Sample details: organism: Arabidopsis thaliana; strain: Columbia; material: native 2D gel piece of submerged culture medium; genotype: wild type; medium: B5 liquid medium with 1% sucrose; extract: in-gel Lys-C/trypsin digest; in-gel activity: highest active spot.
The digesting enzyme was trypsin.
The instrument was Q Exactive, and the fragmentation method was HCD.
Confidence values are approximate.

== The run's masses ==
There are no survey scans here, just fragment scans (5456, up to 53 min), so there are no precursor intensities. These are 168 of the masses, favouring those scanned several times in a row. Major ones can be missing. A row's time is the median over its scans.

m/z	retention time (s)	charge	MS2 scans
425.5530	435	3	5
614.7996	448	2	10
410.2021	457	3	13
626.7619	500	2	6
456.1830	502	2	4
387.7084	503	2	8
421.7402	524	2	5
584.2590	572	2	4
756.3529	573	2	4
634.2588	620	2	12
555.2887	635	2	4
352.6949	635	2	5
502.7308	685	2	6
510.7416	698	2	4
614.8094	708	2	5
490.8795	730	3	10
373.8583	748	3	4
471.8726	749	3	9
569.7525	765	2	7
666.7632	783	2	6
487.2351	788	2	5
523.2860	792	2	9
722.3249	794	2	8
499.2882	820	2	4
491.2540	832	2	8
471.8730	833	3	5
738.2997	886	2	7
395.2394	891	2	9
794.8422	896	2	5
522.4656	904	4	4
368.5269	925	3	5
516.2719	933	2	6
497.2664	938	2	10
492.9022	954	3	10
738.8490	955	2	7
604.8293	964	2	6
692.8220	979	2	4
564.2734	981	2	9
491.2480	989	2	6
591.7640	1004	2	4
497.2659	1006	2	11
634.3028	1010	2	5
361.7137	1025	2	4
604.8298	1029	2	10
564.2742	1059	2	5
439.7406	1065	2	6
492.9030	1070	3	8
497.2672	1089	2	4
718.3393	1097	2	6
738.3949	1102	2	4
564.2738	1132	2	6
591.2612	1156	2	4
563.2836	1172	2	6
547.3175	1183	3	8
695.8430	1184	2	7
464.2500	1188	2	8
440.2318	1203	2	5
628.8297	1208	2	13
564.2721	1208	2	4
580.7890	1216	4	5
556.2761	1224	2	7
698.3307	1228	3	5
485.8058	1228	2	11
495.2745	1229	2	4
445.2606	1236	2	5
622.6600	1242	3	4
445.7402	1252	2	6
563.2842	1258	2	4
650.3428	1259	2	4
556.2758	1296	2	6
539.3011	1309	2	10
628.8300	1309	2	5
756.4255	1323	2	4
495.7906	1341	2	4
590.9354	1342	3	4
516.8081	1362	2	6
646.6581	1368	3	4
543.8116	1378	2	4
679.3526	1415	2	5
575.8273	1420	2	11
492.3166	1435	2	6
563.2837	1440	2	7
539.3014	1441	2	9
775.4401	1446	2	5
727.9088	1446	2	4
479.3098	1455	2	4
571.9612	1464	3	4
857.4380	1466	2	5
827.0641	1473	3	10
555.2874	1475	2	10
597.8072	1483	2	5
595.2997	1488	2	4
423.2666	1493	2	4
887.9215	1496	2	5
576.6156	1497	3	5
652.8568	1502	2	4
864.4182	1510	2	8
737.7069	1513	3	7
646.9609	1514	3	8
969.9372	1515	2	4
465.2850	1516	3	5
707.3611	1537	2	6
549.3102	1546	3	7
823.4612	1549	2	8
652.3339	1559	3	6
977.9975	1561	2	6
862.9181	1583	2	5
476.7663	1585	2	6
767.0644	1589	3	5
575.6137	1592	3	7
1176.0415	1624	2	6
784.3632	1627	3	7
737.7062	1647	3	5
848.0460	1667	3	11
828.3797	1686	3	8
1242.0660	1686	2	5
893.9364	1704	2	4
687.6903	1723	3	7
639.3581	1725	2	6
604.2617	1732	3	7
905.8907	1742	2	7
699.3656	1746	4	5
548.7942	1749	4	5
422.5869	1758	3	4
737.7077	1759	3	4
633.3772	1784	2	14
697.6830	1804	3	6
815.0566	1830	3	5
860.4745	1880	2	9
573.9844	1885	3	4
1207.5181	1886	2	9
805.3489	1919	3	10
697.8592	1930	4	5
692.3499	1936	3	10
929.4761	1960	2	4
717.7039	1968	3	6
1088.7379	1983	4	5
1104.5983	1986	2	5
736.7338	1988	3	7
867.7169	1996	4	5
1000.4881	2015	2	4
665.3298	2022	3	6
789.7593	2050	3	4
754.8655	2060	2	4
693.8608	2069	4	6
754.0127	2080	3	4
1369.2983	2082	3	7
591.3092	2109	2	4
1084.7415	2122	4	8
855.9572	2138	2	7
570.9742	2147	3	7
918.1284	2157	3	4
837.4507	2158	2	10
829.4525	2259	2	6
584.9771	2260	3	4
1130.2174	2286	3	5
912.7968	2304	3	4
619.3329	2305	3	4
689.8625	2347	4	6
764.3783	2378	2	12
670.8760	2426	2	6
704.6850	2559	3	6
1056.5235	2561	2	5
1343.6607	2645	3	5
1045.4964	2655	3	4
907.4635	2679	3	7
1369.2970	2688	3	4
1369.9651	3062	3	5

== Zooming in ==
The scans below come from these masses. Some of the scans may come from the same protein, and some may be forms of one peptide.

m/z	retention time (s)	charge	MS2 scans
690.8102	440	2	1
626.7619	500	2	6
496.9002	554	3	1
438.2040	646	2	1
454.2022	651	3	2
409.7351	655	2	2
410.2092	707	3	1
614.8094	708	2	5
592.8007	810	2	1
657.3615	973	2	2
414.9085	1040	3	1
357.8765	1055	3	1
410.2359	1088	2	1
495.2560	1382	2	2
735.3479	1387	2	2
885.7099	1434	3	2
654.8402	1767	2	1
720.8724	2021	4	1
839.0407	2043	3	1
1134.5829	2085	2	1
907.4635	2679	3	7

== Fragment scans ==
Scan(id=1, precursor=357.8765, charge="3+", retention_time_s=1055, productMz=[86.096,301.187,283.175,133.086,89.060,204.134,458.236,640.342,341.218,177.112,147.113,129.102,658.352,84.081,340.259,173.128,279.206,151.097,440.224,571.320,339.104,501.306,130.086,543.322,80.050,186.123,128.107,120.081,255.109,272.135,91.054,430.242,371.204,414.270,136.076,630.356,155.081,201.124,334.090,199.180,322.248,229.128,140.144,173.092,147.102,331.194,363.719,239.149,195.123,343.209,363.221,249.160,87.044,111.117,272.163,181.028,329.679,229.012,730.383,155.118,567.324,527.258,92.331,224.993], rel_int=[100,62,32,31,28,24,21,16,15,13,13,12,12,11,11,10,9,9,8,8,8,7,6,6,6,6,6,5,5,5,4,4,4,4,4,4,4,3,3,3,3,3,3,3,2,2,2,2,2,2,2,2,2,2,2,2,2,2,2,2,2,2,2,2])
Potential peptides:
1. DRVSLSLPGK	secure
Assigned peaks: K-17 immonium at 84.081 | L/I immonium at 86.096 | y1-18 at 129.102 | y1-17 at 130.086 | y1 at 147.113 | y3^2 at 151.097 | PG internal at 155.081 | SL-28 internal at 173.128 | y2-18 at 186.123 | SL internal at 201.124 | y2 at 204.134 | b2-17 at 255.109 | b2 at 272.135 | y3-18 at 283.175 | y3 at 301.187 | b6^2 at 329.679 | a3 at 343.209 | b3 at 371.204 | y4 at 414.270 | a4 at 430.242 | b4-18 at 440.224 | b4 at 458.236 | y5 at 501.306 | a5 at 543.322 | b5 at 571.320 | a6 at 630.356 | b6-18 at 640.342 | b6 at 658.352

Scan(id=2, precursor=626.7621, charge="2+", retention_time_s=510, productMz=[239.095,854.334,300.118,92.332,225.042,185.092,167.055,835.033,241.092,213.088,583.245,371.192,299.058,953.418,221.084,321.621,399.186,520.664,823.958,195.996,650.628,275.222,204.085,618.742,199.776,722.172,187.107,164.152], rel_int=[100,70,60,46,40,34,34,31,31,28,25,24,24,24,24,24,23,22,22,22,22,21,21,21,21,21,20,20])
Potential peptides:
1. SPDVSDDSESSK	probable
Assigned peaks: b2 at 185.092 | b3 at 300.118 | a4 at 371.192 | b4 at 399.186 | y11^2 at 583.245 | y8 at 854.334

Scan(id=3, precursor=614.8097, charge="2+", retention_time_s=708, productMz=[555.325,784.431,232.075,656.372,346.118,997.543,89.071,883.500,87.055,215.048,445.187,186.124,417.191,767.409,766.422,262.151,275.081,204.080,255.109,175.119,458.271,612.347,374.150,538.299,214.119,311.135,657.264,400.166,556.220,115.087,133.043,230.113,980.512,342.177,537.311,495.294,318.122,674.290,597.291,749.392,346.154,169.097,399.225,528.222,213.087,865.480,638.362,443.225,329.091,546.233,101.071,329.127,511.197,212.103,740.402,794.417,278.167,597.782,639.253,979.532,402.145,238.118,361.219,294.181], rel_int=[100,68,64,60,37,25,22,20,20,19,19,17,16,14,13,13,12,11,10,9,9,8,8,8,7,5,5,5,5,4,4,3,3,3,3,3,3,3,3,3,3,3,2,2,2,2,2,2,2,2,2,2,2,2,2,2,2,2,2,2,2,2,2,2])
Potential peptides:
1. AC[Carbamidomethyl]NVQTPPVSR	secure
Assigned peaks: N immonium at 87.055 | Q immonium at 101.071 | C(cam) immonium at 133.043 | y1 at 175.119 | NV-28 internal at 186.124 | a2 at 204.080 | QT-18 internal at 212.103 | NV internal at 214.119 | QT internal at 230.113 | b2 at 232.075 | y2 at 262.151 | C[Carbamidomethyl]N internal at 275.081 | y5^2 at 278.167 | PPV internal at 294.181 | a3 at 318.122 | b3-17 at 329.091 | NVQ internal at 342.177 | b3 at 346.118 | y3 at 361.219 | C[Carbamidomethyl]NV internal at 374.150 | a4 at 417.191 | NVQT internal at 443.225 | b4 at 445.187 | y4 at 458.271 | y5-18 at 537.311 | y5-17 at 538.299 | y5 at 555.325 | b5-17 at 556.220 | y6-18 at 638.362 | y6 at 656.372 | b6-17 at 657.264 | b6 at 674.290 | y7-18 at 766.422 | y7-17 at 767.409 | y7 at 784.431 | y8-18 at 865.480 | y8 at 883.500 | y9-18 at 979.532 | y9-17 at 980.512 | y9 at 997.543

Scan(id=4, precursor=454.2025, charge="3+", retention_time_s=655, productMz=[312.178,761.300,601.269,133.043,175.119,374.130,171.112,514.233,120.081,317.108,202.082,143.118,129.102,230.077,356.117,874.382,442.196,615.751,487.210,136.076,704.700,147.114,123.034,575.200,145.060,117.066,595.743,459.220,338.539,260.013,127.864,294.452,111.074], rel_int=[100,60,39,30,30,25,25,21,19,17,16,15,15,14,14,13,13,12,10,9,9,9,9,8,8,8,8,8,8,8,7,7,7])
Potential peptides:
1. LGSNDIC[Carbamidomethyl]SSDHR	secure
Assigned peaks: GS-28 internal at 117.066 | C(cam) immonium at 133.043 | a2 at 143.118 | GS internal at 145.060 | b2 at 171.112 | y1 at 175.119 | SN internal at 202.082 | ND internal at 230.077 | y2 at 312.178 | SND internal at 317.108 | GSND internal at 374.130 | a5 at 459.220 | b5 at 487.210 | y4 at 514.233 | y10^2 at 595.743 | y5 at 601.269 | y11-17^2 at 615.751 | y6 at 761.300 | y7 at 874.382

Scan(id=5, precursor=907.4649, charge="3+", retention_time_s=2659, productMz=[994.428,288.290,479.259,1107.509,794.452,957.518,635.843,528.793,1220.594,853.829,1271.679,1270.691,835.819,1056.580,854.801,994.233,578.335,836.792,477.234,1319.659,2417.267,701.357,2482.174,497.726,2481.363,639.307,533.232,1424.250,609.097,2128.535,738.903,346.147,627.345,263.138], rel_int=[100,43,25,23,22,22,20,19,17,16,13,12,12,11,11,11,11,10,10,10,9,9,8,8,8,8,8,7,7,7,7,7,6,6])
Potential peptides:
1. QERPLAVYVVDMVLLPEEMFGER	probable
Assigned peaks: VY internal at 263.138 | YVVD internal at 477.234 | b8^2 at 479.259 | y8^2 at 497.726 | b9^2 at 528.793 | b10^2 at 578.335 | b11^2 at 635.843 | b12^2 at 701.357 | b7 at 794.452 | b8 at 957.518 | y8 at 994.428 | b9 at 1056.580 | y9 at 1107.509 | y10 at 1220.594 | b11 at 1270.691 | y11 at 1319.659 | b21 at 2417.267

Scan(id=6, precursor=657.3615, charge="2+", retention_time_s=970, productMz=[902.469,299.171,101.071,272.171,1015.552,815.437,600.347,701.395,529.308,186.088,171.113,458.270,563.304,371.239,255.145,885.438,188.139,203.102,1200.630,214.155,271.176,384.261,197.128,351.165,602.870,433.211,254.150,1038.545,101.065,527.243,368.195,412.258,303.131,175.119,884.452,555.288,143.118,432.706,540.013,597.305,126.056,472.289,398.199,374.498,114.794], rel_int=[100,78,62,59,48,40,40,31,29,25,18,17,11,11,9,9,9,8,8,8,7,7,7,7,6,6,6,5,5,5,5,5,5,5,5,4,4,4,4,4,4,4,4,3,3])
Potential peptides:
1. IGQLSNTAASVPR	secure
Assigned peaks: Q immonium at 101.071 | a2 at 143.118 | b2 at 171.113 | y1 at 175.119 | GQ internal at 186.088 | VP internal at 197.128 | y2-17 at 255.145 | a3 at 271.176 | y2 at 272.171 | b3 at 299.171 | SNT internal at 303.131 | y3 at 371.239 | a4 at 384.261 | b4 at 412.258 | y4 at 458.270 | y5 at 529.308 | y11-18^2 at 563.304 | y6 at 600.347 | y7 at 701.395 | y8 at 815.437 | y9-18 at 884.452 | y9-17 at 885.438 | y9 at 902.469 | y10 at 1015.552 | y12 at 1200.630

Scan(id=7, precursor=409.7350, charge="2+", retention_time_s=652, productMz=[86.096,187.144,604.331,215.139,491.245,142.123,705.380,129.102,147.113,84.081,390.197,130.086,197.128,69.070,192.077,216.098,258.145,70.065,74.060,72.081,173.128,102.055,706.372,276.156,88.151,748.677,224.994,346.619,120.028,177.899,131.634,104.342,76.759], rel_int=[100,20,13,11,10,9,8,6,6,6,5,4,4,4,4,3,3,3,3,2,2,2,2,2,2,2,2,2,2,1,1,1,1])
Potential peptides:
1. ITITNEK	secure
Assigned peaks: T immonium at 74.060 | K-17 immonium at 84.081 | L/I immonium at 86.096 | E immonium at 102.055 | y1-18 at 129.102 | y1-17 at 130.086 | y1 at 147.113 | a2 at 187.144 | b2-18 at 197.128 | b2 at 215.139 | TN internal at 216.098 | y2-18 at 258.145 | y2 at 276.156 | y3 at 390.197 | y4 at 491.245 | y5 at 604.331 | y6 at 705.380

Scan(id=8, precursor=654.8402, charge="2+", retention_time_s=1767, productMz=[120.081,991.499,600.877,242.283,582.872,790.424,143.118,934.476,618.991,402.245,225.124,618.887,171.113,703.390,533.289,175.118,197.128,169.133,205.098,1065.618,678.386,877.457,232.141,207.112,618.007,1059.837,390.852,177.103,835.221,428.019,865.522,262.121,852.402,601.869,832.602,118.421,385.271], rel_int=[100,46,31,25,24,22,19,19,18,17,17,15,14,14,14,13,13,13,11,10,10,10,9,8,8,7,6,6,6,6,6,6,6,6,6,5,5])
Potential peptides:
1. GLFGGSSGLMGLGR	secure
Assigned peaks: F immonium at 120.081 | a2 at 143.118 | b2 at 171.113 | y1 at 175.118 | FG-28 internal at 177.103 | FG internal at 205.098 | y2 at 232.141 | FGG internal at 262.121 | y4 at 402.245 | y5 at 533.289 | y7 at 703.390 | y8 at 790.424 | y9 at 877.457 | y10 at 934.476 | y11 at 991.499

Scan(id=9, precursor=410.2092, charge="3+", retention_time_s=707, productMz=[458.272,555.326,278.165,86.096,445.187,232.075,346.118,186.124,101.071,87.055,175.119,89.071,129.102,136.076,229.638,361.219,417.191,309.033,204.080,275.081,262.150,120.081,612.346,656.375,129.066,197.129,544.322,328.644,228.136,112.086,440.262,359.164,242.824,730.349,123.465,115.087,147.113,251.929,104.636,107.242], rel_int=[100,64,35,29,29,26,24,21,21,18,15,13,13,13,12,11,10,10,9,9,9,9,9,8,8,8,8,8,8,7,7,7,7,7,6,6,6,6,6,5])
Same neutral mass as scan 3, in a different charge state and at about the same time. Shared peaks include scan 3's b4, y1, y2, y3, y4, y5, y5^2 and y6.
Potential peptides:
1. AC[Carbamidomethyl]NVQTPPVSR	secure
Assigned peaks: N immonium at 87.055 | Q immonium at 101.071 | R-17 immonium at 112.086 | y1 at 175.119 | PV internal at 197.129 | a2 at 204.080 | VQ internal at 228.136 | y4^2 at 229.638 | b2 at 232.075 | y2 at 262.150 | C[Carbamidomethyl]N internal at 275.081 | y5^2 at 278.165 | b3 at 346.118 | y3 at 361.219 | a4 at 417.191 | y4-18 at 440.262 | b4 at 445.187 | y4 at 458.272 | y5 at 555.326 | y6 at 656.375

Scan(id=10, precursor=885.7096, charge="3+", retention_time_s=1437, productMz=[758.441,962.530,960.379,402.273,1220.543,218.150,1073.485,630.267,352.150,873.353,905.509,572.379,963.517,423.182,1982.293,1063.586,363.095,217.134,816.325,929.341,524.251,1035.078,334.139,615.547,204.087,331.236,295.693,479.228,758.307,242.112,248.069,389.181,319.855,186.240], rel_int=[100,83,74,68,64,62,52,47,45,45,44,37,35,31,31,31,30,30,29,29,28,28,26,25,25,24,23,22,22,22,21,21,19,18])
Potential peptides:
1. TSYASGC[Carbamidomethyl]SDVSC[Carbamidomethyl]DSDTGFGEAVAIAK	probable
Assigned peaks: y2 at 218.150 | C[Carbamidomethyl]S internal at 248.069 | y3 at 331.236 | b3-18 at 334.139 | b3 at 352.150 | C[Carbamidomethyl]SD internal at 363.095 | y4 at 402.273 | b4 at 423.182 | y6 at 572.379 | y8 at 758.441 | y9 at 905.509 | b9 at 929.341 | y10 at 962.530 | y11 at 1063.586

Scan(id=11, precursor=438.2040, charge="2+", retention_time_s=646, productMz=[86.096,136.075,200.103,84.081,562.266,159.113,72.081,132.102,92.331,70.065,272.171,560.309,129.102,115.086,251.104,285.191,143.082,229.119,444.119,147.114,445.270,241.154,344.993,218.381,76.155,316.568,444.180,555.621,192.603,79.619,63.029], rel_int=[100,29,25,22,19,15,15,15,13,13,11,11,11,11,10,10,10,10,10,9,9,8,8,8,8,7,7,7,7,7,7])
Potential peptides: unassigned

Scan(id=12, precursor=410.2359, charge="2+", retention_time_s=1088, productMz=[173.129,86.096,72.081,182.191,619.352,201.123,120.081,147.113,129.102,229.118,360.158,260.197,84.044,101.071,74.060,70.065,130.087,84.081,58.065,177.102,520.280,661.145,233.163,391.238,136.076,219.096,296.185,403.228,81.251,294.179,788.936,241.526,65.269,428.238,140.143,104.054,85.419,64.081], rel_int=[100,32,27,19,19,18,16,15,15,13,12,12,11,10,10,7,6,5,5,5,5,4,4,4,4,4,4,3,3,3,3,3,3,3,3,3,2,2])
Potential peptides:
1. TVVEMLK	secure
Assigned peaks: V immonium at 72.081 | a1 at 74.060 | E-18 immonium at 84.044 | K-17 immonium at 84.081 | L/I immonium at 86.096 | M immonium at 104.054 | y1-18 at 129.102 | y1-17 at 130.087 | y1 at 147.113 | a2 at 173.129 | b2 at 201.123 | VE internal at 229.118 | y2 at 260.197 | VEM internal at 360.158 | y3 at 391.238 | y4 at 520.280 | y5 at 619.352

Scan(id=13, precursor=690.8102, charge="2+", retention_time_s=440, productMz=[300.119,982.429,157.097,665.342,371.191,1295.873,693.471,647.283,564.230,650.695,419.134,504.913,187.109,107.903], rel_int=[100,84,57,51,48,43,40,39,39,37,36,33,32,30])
Against scan 2, this peptide measures about 128.10 Da heavier. Recurring here: scan 2's b3. Moved by the same mass, divided by the ion's charge: that scan's y8 to 982.429 (y9 here), y11^2 to 647.283 (y12^2 here).
Potential peptides:
1. SPDVSDDSESSKK	probable
Assigned peaks: a2 at 157.097 | VS internal at 187.109 | b3 at 300.119 | y12^2 at 647.283 | y6 at 665.342 | y9 at 982.429

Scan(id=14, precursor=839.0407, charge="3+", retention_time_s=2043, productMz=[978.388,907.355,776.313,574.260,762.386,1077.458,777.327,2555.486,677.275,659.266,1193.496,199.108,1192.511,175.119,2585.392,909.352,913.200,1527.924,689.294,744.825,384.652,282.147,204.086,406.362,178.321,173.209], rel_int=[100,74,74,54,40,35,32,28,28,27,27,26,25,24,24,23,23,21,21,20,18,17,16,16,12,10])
Potential peptides:
1. LPTTWYPESFTDVAMSDMHMR	probable
Assigned peaks: y1 at 175.119 | PT internal at 199.108 | y4 at 574.260 | PESFTD internal at 677.275 | y5 at 689.294 | b6 at 762.386 | y6 at 776.313 | y7 at 907.355 | y8 at 978.388 | y9 at 1077.458 | y10 at 1192.511

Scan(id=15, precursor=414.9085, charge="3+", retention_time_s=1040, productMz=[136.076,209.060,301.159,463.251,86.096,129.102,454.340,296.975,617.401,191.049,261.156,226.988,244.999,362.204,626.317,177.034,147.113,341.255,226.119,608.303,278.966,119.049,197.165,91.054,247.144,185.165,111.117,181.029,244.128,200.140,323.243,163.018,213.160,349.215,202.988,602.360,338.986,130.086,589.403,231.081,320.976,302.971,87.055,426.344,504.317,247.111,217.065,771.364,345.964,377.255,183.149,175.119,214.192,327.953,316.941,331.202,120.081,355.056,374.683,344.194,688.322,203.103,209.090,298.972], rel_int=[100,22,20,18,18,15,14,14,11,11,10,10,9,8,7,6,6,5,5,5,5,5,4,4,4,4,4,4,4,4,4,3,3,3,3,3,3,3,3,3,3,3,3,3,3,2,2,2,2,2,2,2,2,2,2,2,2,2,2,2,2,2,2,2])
Potential peptides:
1. KLVLYYTTNK	secure
Assigned peaks: L/I immonium at 86.096 | N immonium at 87.055 | y1-18 at 129.102 | y1-17 at 130.086 | Y immonium at 136.076 | y1 at 147.113 | LV-28 internal at 185.165 | TT internal at 203.103 | LV internal at 213.160 | a2 at 214.192 | y2-17 at 244.128 | y2 at 261.156 | b3-18 at 323.243 | b3 at 341.255 | y3-18 at 344.194 | y3 at 362.204 | a4 at 426.344 | b4 at 454.340 | y4 at 463.251 | a5 at 589.403 | y5-18 at 608.303 | b5 at 617.401 | y5 at 626.317 | y6-18 at 771.364

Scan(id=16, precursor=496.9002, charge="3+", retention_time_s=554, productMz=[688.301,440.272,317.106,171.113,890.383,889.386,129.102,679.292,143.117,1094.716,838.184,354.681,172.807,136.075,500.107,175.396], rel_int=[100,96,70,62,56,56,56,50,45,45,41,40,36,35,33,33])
Against scan 4, this peptide measures about 128.09 Da heavier. Recurring here: scan 4's b2. Shifted by that mass: that scan's y2 to 440.272 (y3 here), y6 to 889.386 (y7 here).
Potential peptides:
1. LGSNDIC[Carbamidomethyl]SSDHRK	probable
Assigned peaks: y1-18 at 129.102 | a2 at 143.117 | b2 at 171.113 | y3 at 440.272 | y12-18^2 at 679.292 | y12^2 at 688.301 | y7 at 889.386 | y7 13C at 890.383

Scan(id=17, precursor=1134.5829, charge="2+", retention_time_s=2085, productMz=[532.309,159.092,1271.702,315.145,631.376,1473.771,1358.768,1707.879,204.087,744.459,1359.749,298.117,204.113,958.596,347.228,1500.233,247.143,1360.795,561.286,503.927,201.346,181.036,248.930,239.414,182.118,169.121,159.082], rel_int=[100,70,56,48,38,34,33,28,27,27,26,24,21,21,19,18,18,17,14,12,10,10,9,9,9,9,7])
Potential peptides:
1. FVWQSFDSPTDTLLVGQSLK	secure
Assigned peaks: W immonium at 159.092 | b2 at 247.143 | WQ internal at 315.145 | y3 at 347.228 | y5 at 532.309 | b4 at 561.286 | y6 at 631.376 | y7 at 744.459 | y9 at 958.596 | y12 at 1271.702 | y13 at 1358.768 | y14 at 1473.771 | y16 at 1707.879

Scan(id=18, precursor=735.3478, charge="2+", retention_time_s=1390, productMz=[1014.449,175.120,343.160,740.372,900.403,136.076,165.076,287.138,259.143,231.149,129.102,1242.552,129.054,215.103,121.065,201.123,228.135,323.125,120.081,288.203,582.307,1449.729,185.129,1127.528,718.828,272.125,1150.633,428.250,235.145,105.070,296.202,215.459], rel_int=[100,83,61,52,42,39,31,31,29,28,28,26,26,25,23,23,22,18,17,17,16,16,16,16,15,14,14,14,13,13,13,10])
Potential peptides:
1. AGVDINC[Carbamidomethyl]GTYMLR	secure
Assigned peaks: Y immonium at 136.076 | y1 at 175.120 | VD internal at 215.103 | b3 at 228.135 | GVD internal at 272.125 | y2 at 288.203 | b4 at 343.160 | y4 at 582.307 | y6 at 740.372 | y7 at 900.403 | y8 at 1014.449 | y9 at 1127.528 | y10 at 1242.552

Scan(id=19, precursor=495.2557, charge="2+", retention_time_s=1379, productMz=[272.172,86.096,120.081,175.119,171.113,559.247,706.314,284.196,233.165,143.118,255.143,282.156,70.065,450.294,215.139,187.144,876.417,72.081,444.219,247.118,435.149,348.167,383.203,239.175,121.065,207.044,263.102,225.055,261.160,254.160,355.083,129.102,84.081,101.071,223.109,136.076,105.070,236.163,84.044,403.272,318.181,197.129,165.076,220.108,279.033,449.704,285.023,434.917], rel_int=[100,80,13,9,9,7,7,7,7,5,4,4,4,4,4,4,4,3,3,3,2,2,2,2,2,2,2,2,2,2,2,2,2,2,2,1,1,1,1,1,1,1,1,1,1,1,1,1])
Potential peptides:
1. LGLFDGDPR	secure
Assigned peaks: P immonium at 70.065 | L/I immonium at 86.096 | F immonium at 120.081 | a2 at 143.118 | b2 at 171.113 | y1 at 175.119 | LF-28 internal at 233.165 | y2-18 at 254.160 | y2-17 at 255.143 | LF internal at 261.160 | FD internal at 263.102 | y2 at 272.172 | b3 at 284.196 | GLF internal at 318.181 | FDGD internal at 435.149 | y4 at 444.219 | y5 at 559.247 | y6 at 706.314 | y8 at 876.417

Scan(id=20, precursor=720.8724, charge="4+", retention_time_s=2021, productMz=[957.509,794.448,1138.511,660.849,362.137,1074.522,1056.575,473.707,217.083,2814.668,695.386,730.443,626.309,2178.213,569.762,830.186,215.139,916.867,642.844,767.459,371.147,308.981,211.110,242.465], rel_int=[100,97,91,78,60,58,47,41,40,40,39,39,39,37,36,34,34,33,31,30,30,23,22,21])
Against scan 5, this peptide measures about 160.09 Da heavier. Recurring here: scan 5's b7, b8 and b9.
Potential peptides:
1. QERPLAVYVVDM[Oxidation]VLLPEEM[Oxidation]FGERK	probable
Assigned peaks: VDM[Oxidation] internal at 362.137 | y9^2 at 569.762 | y10^2 at 626.309 | b6 at 695.386 | b7 at 794.448 | b8 at 957.509 | b9 at 1056.575 | y9-64 at 1074.522 | y9 at 1138.511

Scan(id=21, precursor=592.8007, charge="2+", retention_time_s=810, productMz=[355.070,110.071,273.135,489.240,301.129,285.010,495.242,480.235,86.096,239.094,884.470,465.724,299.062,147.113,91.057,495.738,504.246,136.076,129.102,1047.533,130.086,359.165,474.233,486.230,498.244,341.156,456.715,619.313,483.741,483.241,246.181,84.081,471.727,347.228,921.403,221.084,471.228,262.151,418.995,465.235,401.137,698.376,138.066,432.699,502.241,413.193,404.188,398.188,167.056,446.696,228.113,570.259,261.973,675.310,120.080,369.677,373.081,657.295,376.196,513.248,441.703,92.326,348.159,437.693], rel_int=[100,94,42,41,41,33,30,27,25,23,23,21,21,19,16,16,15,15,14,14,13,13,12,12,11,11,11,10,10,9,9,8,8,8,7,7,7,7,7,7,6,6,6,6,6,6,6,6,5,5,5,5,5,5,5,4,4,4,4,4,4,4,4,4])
Potential peptides:
1. HYSVSTYTVK	secure
Assigned peaks: K-17 immonium at 84.081 | H immonium at 110.071 | y1-18 at 129.102 | y1-17 at 130.086 | Y immonium at 136.076 | y1 at 147.113 | y2 at 246.181 | a2 at 273.135 | b2 at 301.129 | y3 at 347.228 | TYTV internal at 465.235 | b6-18 at 657.295 | b6 at 675.310 | y6 at 698.376 | y8 at 884.470 | b8-18 at 921.403 | y9 at 1047.533

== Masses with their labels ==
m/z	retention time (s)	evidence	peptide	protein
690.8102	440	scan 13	SPDVSDDSESSKK	FLA13
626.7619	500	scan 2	SPDVSDDSESSK	FLA13
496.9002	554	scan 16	LGSNDIC[Carbamidomethyl]SSDHRK	BXL6
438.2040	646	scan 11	no label	-
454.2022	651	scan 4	LGSNDIC[Carbamidomethyl]SSDHR	BXL6
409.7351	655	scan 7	ITITNEK	BIP1 (or a close relative)
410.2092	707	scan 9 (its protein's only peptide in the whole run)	AC[Carbamidomethyl]NVQTPPVSR	LTPG5 (rests on one peptide)
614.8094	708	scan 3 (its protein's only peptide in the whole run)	AC[Carbamidomethyl]NVQTPPVSR	LTPG5 (rests on one peptide)
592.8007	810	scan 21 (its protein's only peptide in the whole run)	HYSVSTYTVK	CATHB3 (rests on one peptide)
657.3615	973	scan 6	IGQLSNTAASVPR	BXL6
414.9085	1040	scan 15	KLVLYYTTNK	At1g78850 (or a close relative)
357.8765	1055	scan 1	DRVSLSLPGK	BXL6
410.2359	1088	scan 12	TVVEMLK	glucan endo-1,3-beta-D-glucosidase (A0A7G2EIU4)
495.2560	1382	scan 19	LGLFDGDPR	BXL6
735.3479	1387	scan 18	AGVDINC[Carbamidomethyl]GTYMLR	BXL6
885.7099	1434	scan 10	TSYASGC[Carbamidomethyl]SDVSC[Carbamidomethyl]DSDTGFGEAVAIAK	BXL6
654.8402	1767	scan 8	GLFGGSSGLMGLGR	At1g79720 (Q8RX60)
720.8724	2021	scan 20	QERPLAVYVVDM[Oxidation]VLLPEEM[Oxidation]FGERK	FLA13
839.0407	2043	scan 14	LPTTWYPESFTDVAMSDMHMR	BXL6
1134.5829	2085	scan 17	FVWQSFDSPTDTLLVGQSLK	At1g78850 (or a close relative)
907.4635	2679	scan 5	QERPLAVYVVDMVLLPEEMFGER	FLA13

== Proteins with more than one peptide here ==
- Scans 1, 4, 6, 10, 14, 16, 18 and 19: 8 peptides of Probable beta-D-xylosidase 6 (BXL6, Q9LXA8, Arabidopsis thaliana). These scans cover residues 66-78, 336-348, 378-386, 393-405, 473-498, 519-528 and 596-616 of its 792 residues.
- Scans 2, 5, 13 and 20: 4 peptides of Fasciclin-like arabinogalactan protein 13 (FLA13, Q9FFH6, Arabidopsis thaliana). These scans cover residues 166-189 and 201-213 of its 247 residues.
- Scans 15 and 17: 2 peptides of EP1-like glycoprotein 3 (At1g78850, Q9ZVA4, Arabidopsis thaliana). These scans cover residues 153-172 and 201-210 of its 441 residues. Each could also come from a close relative.